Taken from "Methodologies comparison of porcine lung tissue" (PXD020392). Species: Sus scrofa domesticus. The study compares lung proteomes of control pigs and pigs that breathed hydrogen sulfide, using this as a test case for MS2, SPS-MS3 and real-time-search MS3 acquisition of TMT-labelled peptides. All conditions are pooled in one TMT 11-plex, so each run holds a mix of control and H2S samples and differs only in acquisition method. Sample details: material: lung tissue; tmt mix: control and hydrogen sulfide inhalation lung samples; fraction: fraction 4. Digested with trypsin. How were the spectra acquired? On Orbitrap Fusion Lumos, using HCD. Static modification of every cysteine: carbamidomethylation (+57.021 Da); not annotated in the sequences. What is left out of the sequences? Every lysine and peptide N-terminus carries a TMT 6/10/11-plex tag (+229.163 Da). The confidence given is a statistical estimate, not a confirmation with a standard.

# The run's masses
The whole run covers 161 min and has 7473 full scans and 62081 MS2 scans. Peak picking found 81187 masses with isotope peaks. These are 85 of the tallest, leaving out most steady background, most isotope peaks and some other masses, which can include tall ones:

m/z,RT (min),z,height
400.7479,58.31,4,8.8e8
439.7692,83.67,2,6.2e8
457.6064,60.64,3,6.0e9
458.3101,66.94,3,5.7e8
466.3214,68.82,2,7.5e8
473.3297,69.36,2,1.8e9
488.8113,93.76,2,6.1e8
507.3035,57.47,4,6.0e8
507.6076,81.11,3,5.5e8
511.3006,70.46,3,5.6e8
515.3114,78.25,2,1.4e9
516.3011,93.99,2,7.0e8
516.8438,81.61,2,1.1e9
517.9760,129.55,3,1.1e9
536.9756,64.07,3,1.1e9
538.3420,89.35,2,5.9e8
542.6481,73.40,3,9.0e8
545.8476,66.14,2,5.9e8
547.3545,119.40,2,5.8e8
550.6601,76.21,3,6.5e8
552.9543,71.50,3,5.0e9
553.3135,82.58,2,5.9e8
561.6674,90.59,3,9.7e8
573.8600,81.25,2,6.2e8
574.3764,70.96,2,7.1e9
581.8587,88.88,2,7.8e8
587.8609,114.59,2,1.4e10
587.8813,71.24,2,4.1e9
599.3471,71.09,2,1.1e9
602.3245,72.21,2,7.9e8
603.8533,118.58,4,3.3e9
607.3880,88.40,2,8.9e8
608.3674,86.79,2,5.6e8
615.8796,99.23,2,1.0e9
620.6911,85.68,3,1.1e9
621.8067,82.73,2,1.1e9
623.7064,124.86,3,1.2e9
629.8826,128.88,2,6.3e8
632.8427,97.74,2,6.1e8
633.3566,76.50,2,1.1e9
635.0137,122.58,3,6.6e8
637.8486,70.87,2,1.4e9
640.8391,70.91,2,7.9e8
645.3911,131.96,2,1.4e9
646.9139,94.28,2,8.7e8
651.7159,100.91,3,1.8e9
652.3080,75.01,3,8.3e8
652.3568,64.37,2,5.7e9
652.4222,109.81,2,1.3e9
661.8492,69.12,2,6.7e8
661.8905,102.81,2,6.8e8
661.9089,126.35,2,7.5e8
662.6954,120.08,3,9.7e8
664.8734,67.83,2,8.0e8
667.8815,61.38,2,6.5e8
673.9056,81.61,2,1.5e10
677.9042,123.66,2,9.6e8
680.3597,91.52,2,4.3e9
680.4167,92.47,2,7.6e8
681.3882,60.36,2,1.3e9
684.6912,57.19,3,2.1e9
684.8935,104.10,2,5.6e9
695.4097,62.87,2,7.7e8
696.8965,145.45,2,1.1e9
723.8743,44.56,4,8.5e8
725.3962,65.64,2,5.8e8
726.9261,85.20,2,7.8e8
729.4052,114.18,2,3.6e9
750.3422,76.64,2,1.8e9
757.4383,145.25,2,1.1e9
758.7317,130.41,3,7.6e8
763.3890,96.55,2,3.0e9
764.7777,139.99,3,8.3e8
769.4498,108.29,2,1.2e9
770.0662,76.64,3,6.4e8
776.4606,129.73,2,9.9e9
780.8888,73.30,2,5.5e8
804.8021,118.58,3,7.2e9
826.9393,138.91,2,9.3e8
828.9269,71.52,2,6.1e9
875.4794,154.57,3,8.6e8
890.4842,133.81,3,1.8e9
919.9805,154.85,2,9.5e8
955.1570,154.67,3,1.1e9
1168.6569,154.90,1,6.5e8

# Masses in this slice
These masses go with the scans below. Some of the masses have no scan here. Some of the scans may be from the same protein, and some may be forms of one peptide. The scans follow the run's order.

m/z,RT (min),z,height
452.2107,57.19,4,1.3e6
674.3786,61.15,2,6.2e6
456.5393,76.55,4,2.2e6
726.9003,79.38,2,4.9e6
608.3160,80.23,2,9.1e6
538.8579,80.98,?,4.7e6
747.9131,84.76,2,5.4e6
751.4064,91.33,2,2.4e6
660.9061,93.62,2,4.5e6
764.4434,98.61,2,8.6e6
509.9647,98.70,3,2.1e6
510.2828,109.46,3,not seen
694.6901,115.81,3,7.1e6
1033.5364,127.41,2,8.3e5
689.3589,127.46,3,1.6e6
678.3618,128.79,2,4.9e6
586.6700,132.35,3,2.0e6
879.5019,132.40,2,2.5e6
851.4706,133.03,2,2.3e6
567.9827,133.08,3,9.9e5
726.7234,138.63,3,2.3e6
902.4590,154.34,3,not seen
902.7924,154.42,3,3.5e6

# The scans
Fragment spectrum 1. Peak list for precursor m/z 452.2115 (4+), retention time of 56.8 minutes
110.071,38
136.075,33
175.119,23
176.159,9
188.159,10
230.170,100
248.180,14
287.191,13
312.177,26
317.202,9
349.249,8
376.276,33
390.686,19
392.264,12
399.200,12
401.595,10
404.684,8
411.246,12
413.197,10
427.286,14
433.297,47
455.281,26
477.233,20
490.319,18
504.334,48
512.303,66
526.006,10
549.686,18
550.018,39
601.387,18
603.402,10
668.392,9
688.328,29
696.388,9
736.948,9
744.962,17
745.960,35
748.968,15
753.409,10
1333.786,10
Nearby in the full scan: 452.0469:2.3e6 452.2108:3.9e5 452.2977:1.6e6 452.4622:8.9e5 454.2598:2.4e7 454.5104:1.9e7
Best hit: SCPNHYEDYVHR (confidence 0.99)
Source protein: Probable ATP-dependent RNA helicase DDX46 (DDX46, A0A8D1A979)
Identified fragments: H immonium (110.071) | Y immonium (136.075) | y1 (175.119) | intact tag (230.170) | y2 (312.177) | b1 (317.202) | b5-NH3(2+) (404.684) | y3 (411.246) | b5(2+) (413.197) | b2 (477.233) | b4 (688.328)

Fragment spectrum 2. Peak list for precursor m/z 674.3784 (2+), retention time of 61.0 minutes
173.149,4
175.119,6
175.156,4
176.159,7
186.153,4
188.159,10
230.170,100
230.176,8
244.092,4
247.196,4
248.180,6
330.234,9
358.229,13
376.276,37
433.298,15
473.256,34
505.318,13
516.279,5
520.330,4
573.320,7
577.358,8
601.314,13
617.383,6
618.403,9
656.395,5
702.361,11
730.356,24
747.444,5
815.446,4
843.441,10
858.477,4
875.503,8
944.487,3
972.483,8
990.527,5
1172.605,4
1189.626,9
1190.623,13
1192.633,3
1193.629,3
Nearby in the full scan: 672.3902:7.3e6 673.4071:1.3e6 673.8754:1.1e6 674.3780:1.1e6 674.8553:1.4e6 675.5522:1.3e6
Best hit: QDQELEK (confidence 0.99)
Source protein: ATP binding cassette subfamily C member 9 (ABCC9, A0A8D1KIP7)
Identified fragments: intact tag (230.170) | internal DQ (244.092) | a1 (330.234) | b1 (358.229) | y1 (376.276) | b2 (473.256) | y2 (505.318) | a3 (573.320) | b3 (601.314) | y3 (618.403) | a4 (702.361) | b4 (730.356) | y4 (747.444) | a5 (815.446) | b5 (843.441) | y5-NH3 (858.477) | y5 (875.503) | a6 (944.487) | b6 (972.483) | y6 (990.527)

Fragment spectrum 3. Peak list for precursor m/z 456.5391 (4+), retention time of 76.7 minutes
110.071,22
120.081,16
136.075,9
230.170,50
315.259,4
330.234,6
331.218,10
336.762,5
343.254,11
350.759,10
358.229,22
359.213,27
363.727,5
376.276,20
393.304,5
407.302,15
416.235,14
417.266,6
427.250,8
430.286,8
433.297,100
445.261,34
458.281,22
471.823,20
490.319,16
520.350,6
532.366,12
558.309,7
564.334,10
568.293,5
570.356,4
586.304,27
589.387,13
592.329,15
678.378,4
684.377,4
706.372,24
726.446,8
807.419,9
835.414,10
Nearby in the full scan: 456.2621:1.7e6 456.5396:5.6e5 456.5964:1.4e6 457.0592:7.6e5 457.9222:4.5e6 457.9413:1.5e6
Best hit: KLLEPVDHGK (confidence 0.99)
Source protein: Probable ATP-dependent RNA helicase DDX46 (DDX46, A0A8D1A979)
Identified fragments: H immonium (110.071) | intact tag (230.170) | b2(2+) (350.759) | y1 (376.276) | b3(2+) (407.302) | y2 (433.297) | b4(2+) (471.823) | b5(2+) (520.350) | y3 (570.356)

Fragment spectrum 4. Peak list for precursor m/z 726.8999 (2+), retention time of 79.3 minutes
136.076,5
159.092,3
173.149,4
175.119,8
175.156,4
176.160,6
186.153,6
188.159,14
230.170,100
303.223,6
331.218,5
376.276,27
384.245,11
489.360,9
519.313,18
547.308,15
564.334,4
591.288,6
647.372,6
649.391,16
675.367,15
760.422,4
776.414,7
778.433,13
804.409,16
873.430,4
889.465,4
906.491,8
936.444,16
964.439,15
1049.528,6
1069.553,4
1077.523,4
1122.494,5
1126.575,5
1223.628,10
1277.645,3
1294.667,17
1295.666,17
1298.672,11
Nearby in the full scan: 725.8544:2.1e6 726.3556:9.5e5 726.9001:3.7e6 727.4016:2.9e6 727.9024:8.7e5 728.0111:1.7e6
Best hit: PGYQECIK (confidence 0.99)
Source protein: Integrin subunit alpha L (ITGAL, A0A8D2C0V0)
Identified fragments: Y immonium (136.076) | intact tag (230.170) | y1 (376.276) | b2 (384.245) | y2 (489.360) | a3 (519.313) | b3 (547.308) | a4 (647.372) | y3 (649.391) | b4 (675.367) | y4-H2O (760.422) | a5 (776.414) | y4 (778.433) | b5 (804.409) | y5-NH3 (889.465) | y5 (906.491) | a6 (936.444) | b6 (964.439) | a7 (1049.528) | y6 (1069.553) | b7 (1077.523) | y7 (1126.575)

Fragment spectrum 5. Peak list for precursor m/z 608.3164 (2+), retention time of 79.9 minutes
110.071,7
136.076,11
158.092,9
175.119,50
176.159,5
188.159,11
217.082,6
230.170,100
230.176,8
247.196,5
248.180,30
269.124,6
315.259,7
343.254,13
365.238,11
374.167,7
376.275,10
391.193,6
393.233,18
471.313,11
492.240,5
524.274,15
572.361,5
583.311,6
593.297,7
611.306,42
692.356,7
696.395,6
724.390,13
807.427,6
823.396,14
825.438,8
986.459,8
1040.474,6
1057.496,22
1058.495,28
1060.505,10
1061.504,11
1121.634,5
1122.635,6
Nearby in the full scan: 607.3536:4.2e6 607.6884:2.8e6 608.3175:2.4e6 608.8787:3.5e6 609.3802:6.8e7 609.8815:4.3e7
Best hit: YMSITSER (confidence 0.99)
Source protein: EGF-containing fibulin-like extracellular matrix protein 2 (A0A4X1UIE9)
Identified fragments: Y immonium (136.076) | y1-NH3 (158.092) | y1 (175.119) | internal SE (217.082) | intact tag (230.170) | a1 (365.238) | y3-NH3 (374.167) | y3 (391.193) | b1 (393.233) | y4 (492.240) | b2 (524.274) | a3 (583.311) | b3-H2O (593.297) | b3 (611.306) | y6 (692.356) | a4 (696.395) | b4 (724.390) | b5-H2O (807.427) | y7 (823.396) | b5 (825.438)

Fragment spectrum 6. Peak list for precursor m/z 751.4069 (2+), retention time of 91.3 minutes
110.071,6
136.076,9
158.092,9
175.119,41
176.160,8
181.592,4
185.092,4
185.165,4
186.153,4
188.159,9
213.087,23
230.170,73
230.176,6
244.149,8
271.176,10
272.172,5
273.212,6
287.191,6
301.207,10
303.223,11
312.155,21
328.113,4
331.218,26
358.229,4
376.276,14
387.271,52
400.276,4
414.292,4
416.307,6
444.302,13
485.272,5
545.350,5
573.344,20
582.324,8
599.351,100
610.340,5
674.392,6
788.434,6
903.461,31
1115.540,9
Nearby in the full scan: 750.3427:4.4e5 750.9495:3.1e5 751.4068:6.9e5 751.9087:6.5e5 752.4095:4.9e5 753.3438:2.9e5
Best hit: TIETNDPDVLR (confidence 0.99)
Source protein: Cystatin F (A0A8D1LZX8)
Identified fragments: y1-NH3 (158.092) | y1 (175.119) | internal DP-CO (185.092) | internal DP (213.087) | intact tag (230.170) | y2-NH3 (271.176) | a1 (303.223) | internal PDV (312.155) | internal DPD (328.113) | b1 (331.218) | y3 (387.271) | a2 (416.307) | b2 (444.302) | y4-NH3 (485.272) | a3 (545.350) | b3 (573.344) | y5-NH3 (582.324) | y5 (599.351) | b4 (674.392) | b5 (788.434) | b6 (903.461) | b8 (1115.540)

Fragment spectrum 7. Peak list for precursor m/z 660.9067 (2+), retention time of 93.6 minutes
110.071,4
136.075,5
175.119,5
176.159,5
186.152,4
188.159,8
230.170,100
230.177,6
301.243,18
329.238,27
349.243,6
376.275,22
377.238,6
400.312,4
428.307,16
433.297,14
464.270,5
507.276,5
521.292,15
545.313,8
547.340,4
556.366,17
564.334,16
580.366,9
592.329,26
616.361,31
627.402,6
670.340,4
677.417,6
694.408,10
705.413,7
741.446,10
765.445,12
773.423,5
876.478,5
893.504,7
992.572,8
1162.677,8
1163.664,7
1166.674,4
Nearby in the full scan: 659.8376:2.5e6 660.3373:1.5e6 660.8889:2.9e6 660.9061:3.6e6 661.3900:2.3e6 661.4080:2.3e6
Best hit: VVQANFGK (confidence 0.99)
Source protein: Trans-1,2-dihydrobenzene-1,2-diol dehydrogenase (DHDH, Q9TV69)
Identified fragments: intact tag (230.170) | a1 (301.243) | b1 (329.238) | y1 (376.275) | a2 (400.312) | b2 (428.307) | y2 (433.297) | b3 (556.366) | y3 (580.366) | b4 (627.402) | y4 (694.408) | b5 (741.446) | y5 (765.445) | y6-NH3 (876.478) | y6 (893.504) | y7 (992.572)

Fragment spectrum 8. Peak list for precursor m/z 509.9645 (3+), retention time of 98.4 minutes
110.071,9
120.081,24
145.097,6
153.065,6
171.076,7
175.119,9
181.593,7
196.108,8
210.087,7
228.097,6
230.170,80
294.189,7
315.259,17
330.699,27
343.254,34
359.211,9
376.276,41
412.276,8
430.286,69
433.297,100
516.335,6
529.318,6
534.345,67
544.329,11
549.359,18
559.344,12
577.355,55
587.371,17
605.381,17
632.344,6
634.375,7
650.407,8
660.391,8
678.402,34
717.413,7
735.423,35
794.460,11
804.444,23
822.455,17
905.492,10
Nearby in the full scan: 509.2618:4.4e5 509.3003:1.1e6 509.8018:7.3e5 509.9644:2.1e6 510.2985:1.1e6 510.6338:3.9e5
Best hit: ISFTGSTATGK (confidence 0.99)
Source protein: Succinate-semialdehyde dehydrogenase (A0A8D1H8T6)
Identified fragments: F immonium (120.081) | intact tag (230.170) | y4-H2O(2+) (294.189) | a1 (315.259) | b1 (343.254) | y1 (376.276) | b2-H2O (412.276) | b2 (430.286) | y2 (433.297) | y3-H2O (516.335) | y3 (534.345) | a3 (549.359) | b3-H2O (559.344) | b3 (577.355) | y4-H2O (587.371) | y4 (605.381) | a4 (650.407) | b4-H2O (660.391) | b4 (678.402) | b5-H2O (717.413) | b5 (735.423) | a6 (794.460) | b6-H2O (804.444) | b6 (822.455) | b7-H2O (905.492)

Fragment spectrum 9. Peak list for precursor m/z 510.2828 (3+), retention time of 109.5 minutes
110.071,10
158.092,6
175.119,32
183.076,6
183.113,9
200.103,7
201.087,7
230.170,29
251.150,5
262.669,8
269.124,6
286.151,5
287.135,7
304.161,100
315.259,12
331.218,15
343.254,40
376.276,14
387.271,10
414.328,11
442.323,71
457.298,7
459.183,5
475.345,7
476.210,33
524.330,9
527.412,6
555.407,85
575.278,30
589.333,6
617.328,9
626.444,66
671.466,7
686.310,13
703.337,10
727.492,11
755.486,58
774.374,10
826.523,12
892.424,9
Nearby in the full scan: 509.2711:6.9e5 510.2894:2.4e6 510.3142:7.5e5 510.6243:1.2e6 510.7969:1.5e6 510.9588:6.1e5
Best hit: TPFSDDIHLVR (confidence 0.75); something unlisted (confidence 0.25)
Source protein: Hydroxysteroid 11-beta dehydrogenase 1 (HSD11B1, A0A8D1YAN3), if the peptide is right
Identified fragments: H immonium (110.071) | y1-NH3 (158.092) | y1 (175.119) | intact tag (230.170) | y4(2+) (262.669) | b1 (331.218) | y3 (387.271) | y4 (524.330) | b6 (892.424)

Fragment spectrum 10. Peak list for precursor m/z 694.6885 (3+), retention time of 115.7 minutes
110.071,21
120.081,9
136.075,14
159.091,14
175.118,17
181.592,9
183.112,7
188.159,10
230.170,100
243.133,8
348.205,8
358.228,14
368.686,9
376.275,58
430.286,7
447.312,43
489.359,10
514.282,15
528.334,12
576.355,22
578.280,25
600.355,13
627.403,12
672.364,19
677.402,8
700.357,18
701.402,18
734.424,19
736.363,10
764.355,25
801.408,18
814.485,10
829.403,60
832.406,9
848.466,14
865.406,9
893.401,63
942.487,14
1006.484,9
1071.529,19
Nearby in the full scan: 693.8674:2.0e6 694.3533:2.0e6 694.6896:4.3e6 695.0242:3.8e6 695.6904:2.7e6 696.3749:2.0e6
Best hit: M[Oxidation]SGGWELEVNGTEAK (confidence 0.99)
Source protein: Complement component 1 Q subcomponent-binding protein, mitochondrial (C1QBP, A0A0D5BWD2)
Identified fragments: W immonium (159.091) | intact tag (230.170) | internal EL (243.133) | y1 (376.275) | y2-NH3 (430.286) | y2 (447.312) | b4-CH4SO (514.282) | y3 (576.355) | b4 (578.280) | y4 (677.402) | b5-CH4SO (700.357) | y5 (734.424) | a5 (736.363) | b5 (764.355) | y13-NH3(2+) (801.408) | b6-CH4SO (829.403) | y6 (848.466) | a6 (865.406) | b6 (893.401) | b7-CH4SO (942.487) | b7 (1006.484) | b8-CH4SO (1071.529)

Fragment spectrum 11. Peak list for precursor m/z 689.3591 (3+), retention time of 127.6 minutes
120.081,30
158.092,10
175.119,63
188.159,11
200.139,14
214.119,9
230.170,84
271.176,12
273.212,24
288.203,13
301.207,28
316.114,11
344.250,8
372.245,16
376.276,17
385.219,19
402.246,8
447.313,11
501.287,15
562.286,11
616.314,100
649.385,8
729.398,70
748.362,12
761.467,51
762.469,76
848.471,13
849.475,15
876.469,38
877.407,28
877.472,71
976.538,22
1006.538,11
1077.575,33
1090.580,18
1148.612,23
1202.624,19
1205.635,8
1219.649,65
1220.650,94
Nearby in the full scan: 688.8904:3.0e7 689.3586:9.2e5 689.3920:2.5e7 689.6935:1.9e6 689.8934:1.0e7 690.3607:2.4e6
Relative to scan 10, the neutral mass is about 15.99 Da lighter. Shared peaks include that scan's y1, y2 and y6. Moved by the same mass: that scan's b4 to 562.286, b5 to 748.362, b6 to 877.407.
Best hit: MSGGWELEVNGTEAK (confidence 0.90)
Source protein: Complement component 1 Q subcomponent-binding protein, mitochondrial (C1QBP, A0A0D5BWD2)
Identified fragments: intact tag (230.170) | y1 (376.276) | y2 (447.313) | b4 (562.286) | b5 (748.362) | y6 (848.471) | b6 (877.407)
Likely interfering peptide: AAEDLFVNIR (2+), giving y1 (175.119) | y2 (288.203) | b2 (372.245) | y3 (402.246) | b3 (501.287) | b4 (616.314) | b5 (729.398) | y6 (761.467) | b6 (876.469)

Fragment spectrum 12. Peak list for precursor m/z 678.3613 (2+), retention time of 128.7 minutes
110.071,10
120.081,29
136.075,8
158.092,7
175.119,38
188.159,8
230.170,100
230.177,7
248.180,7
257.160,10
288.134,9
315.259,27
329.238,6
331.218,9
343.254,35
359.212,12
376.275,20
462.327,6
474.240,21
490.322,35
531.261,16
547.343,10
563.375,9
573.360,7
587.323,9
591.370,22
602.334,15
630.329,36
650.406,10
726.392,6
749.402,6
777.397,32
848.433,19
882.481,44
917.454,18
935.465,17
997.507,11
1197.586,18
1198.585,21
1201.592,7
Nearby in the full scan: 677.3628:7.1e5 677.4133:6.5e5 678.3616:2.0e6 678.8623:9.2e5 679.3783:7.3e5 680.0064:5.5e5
Best hit: EDGVFASFVR (confidence 0.99)
Source protein: ATP binding cassette subfamily C member 9 (ABCC9, A0A8D1KIP7)
Identified fragments: F immonium (120.081) | y1-NH3 (158.092) | y1 (175.119) | intact tag (230.170) | y2-NH3 (257.160) | a1 (331.218) | b1 (359.212) | b2 (474.240) | b3 (531.261) | a4 (602.334) | b4 (630.329) | y6 (726.392) | a5 (749.402) | b5 (777.397) | b6 (848.433) | y8 (882.481) | b7-H2O (917.454) | b7 (935.465) | y9 (997.507)

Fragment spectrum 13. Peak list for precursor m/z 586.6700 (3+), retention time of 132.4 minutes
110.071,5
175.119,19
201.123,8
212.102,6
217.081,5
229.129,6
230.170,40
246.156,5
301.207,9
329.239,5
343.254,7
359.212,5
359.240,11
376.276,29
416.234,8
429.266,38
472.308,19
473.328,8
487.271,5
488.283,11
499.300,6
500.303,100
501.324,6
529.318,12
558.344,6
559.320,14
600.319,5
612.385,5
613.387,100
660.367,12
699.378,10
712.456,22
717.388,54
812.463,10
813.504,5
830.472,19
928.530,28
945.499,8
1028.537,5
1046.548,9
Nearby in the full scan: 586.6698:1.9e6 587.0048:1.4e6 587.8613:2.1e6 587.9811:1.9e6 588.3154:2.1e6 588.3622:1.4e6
Best hit: AQALVTDLGTAELAR (confidence 0.99)
Source protein: RAS protein activator like-3 (A0A480QVX9)
Identified fragments: y1 (175.119) | internal VT (201.123) | internal TD (217.081) | y2-NH3 (229.129) | intact tag (230.170) | y2 (246.156) | b1 (301.207) | y3 (359.240) | b2 (429.266) | a3 (472.308) | y4 (488.283) | b3 (500.303) | y5 (559.320) | b4 (613.387) | y6 (660.367) | y7-H2O (699.378) | b5 (712.456) | y7 (717.388) | y8-H2O (812.463) | b6 (813.504) | y8 (830.472) | b7 (928.530) | y9 (945.499) | y10-H2O (1028.537) | y10 (1046.548)

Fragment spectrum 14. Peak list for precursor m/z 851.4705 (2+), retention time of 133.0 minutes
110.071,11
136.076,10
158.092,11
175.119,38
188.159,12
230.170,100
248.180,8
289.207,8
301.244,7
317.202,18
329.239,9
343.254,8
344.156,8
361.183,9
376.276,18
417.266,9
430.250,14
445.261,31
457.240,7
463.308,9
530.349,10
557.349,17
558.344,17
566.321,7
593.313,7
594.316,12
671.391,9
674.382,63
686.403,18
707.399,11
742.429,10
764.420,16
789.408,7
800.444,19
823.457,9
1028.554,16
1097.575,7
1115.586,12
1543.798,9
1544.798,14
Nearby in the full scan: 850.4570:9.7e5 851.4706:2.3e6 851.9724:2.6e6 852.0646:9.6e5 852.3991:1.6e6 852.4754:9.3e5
Best hit: SQLQNLDSLIGER (confidence 0.99)
Source protein: RAS protein activator like-3 (A0A480QVX9)
Identified fragments: y1-NH3 (158.092) | y1 (175.119) | intact tag (230.170) | a1 (289.207) | b1 (317.202) | y3-NH3 (344.156) | y3 (361.183) | a2 (417.266) | b2 (445.261) | y4-NH3 (457.240) | a3 (530.349) | b3 (558.344) | y6 (674.382) | b4 (686.403) | y7 (789.408) | b5 (800.444) | b7 (1028.554) | b8-H2O (1097.575) | b8 (1115.586)

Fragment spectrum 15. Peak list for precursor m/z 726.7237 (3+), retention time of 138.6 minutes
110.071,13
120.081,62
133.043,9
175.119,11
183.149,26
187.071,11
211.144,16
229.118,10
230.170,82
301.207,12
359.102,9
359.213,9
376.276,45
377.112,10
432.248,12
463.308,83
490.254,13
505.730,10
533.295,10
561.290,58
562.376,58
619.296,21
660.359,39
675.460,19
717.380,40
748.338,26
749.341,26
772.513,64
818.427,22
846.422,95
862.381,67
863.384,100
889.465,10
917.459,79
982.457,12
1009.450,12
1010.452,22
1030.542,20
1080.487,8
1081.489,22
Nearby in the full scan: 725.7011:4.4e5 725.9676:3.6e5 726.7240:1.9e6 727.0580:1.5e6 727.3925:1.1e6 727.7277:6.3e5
Best hit: AMEVGEALCTDPLVSK (confidence 0.99)
Source protein: Succinate-semialdehyde dehydrogenase (A0A8D1H8T6)
Identified fragments: C(cam) immonium (133.043) | internal PL-CO (183.149) | internal GE (187.071) | internal PL (211.144) | internal EV (229.118) | intact tag (230.170) | b1 (301.207) | internal CTD-H2O (359.102) | y1 (376.276) | internal CTD (377.112) | b2 (432.248) | y2 (463.308) | a3 (533.295) | b3 (561.290) | y3 (562.376) | b4 (660.359) | y4 (675.460) | b5 (717.380) | y5 (772.513) | a6 (818.427) | b6 (846.422) | a7 (889.465) | b7 (917.459) | b8 (1030.542)

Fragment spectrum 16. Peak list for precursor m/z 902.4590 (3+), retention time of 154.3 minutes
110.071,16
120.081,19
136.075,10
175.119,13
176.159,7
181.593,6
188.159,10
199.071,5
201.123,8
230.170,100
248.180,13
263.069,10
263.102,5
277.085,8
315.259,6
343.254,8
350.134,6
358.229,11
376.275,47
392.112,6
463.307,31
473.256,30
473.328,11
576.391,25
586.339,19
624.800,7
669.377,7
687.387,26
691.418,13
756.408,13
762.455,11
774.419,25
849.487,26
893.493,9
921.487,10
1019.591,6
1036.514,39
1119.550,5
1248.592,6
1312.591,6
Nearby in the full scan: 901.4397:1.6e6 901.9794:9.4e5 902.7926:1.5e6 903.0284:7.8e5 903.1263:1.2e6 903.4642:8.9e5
Best hit: QDLTSFDM[Oxidation]ELSSSGISADLSK (confidence 0.99)
Source protein: Integrin subunit alpha L (ITGAL, A0A8D2C0V0)
Identified fragments: F immonium (120.081) | internal LS (201.123) | intact tag (230.170) | internal DM[Oxidation] (263.069) | internal FD (263.102) | internal M[Oxidation]E (277.085) | internal SFD (350.134) | b1 (358.229) | y1 (376.275) | internal DM[Oxidation]E (392.112) | y2 (463.307) | b2 (473.256) | y3 (576.391) | b3 (586.339) | b4-H2O (669.377) | b4 (687.387) | y4 (691.418) | b5-H2O (756.408) | y5 (762.455) | b5 (774.419) | y6 (849.487) | a6 (893.493) | b6 (921.487) | y8 (1019.591) | b7 (1036.514) | b8-CH4SO (1119.550) | b9-CH4SO (1248.592) | b9 (1312.591)

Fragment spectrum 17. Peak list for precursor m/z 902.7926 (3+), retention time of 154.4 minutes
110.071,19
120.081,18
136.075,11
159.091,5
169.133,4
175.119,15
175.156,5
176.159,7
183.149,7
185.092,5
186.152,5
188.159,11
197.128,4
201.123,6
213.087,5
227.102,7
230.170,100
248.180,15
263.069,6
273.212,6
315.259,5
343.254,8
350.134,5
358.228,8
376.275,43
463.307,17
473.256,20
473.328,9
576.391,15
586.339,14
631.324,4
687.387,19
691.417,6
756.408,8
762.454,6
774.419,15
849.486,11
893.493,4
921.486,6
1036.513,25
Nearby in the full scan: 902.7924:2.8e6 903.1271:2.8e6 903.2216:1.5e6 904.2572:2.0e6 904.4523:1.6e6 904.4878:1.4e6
Best hit: QDLTSFDM[Oxidation]ELSSSGISADLSK picked at isotope +1 (confidence 0.99)
Source protein: Integrin subunit alpha L (ITGAL, A0A8D2C0V0)
Identified fragments: F immonium (120.081) | internal LS (201.123) | intact tag (230.170) | internal DM[Oxidation] (263.069) | internal SFD (350.134) | b1 (358.228) | y1 (376.275) | y2 (463.307) | b2 (473.256) | y3 (576.391) | b3 (586.339) | b4 (687.387) | y4 (691.417) | b5-H2O (756.408) | y5 (762.454) | b5 (774.419) | y6 (849.486) | a6 (893.493) | b6 (921.486) | b7 (1036.513)

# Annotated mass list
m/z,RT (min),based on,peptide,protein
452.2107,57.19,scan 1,SCPNHYEDYVHR,DDX46
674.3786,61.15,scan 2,QDQELEK,ABCC9
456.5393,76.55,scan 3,KLLEPVDHGK,DDX46
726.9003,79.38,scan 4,PGYQECIK,ITGAL
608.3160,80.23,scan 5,YMSITSER,EGF-containing fibulin-like extracellular matrix protein 2 (A0A4X1UIE9)
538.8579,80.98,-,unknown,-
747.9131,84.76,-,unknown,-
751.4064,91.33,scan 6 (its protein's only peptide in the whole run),TIETNDPDVLR,Cystatin F (A0A8D1LZX8) (rests on one peptide)
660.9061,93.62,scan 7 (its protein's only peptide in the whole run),VVQANFGK,DHDH (rests on one peptide)
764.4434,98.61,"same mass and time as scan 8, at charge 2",ISFTGSTATGK,Succinate-semialdehyde dehydrogenase (A0A8D1H8T6)
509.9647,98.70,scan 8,ISFTGSTATGK,Succinate-semialdehyde dehydrogenase (A0A8D1H8T6)
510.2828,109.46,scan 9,TPFSDDIHLVR (uncertain),"HSD11B1, if the peptide is right"
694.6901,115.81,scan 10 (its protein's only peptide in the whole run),M[Oxidation]SGGWELEVNGTEAK,C1QBP (rests on one peptide)
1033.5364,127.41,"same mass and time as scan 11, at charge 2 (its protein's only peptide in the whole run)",MSGGWELEVNGTEAK,C1QBP (rests on one peptide)
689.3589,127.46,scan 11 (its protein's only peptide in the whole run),MSGGWELEVNGTEAK,C1QBP (rests on one peptide)
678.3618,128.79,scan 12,EDGVFASFVR,ABCC9
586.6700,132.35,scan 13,AQALVTDLGTAELAR,RAS protein activator like-3 (A0A480QVX9)
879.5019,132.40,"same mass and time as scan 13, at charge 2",AQALVTDLGTAELAR,RAS protein activator like-3 (A0A480QVX9)
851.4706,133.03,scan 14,SQLQNLDSLIGER,RAS protein activator like-3 (A0A480QVX9)
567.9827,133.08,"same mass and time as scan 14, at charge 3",SQLQNLDSLIGER,RAS protein activator like-3 (A0A480QVX9)
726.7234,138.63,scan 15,AMEVGEALCTDPLVSK,Succinate-semialdehyde dehydrogenase (A0A8D1H8T6)
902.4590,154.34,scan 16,QDLTSFDM[Oxidation]ELSSSGISADLSK,ITGAL
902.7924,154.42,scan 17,QDLTSFDM[Oxidation]ELSSSGISADLSK picked at isotope +1,ITGAL

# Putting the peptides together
- Scans 1 and 3: 2 peptides of Probable ATP-dependent RNA helicase DDX46 (DDX46, A0A8D1A979). These scans cover residues 316-325 and 695-706 of its 1033 residues.
- Scans 2 and 12: 2 peptides of ATP binding cassette subfamily C member 9 (ABCC9, A0A8D1KIP7). These scans cover residues 971-977 and 1591-1600 of its 1603 residues.
- Scans 4, 16 and 17: 2 peptides of Integrin subunit alpha L (ITGAL, A0A8D2C0V0). These scans cover residues 206-213 and 401-421 of its 1235 residues.
- Scans 8 and 15: 2 peptides of Succinate-semialdehyde dehydrogenase (A0A8D1H8T6). These scans cover residues 264-290 of its 539 residues.
- Scans 13 and 14: 2 peptides of RAS protein activator like-3 (A0A480QVX9). These scans cover residues 500-514 and 955-967 of its 1035 residues.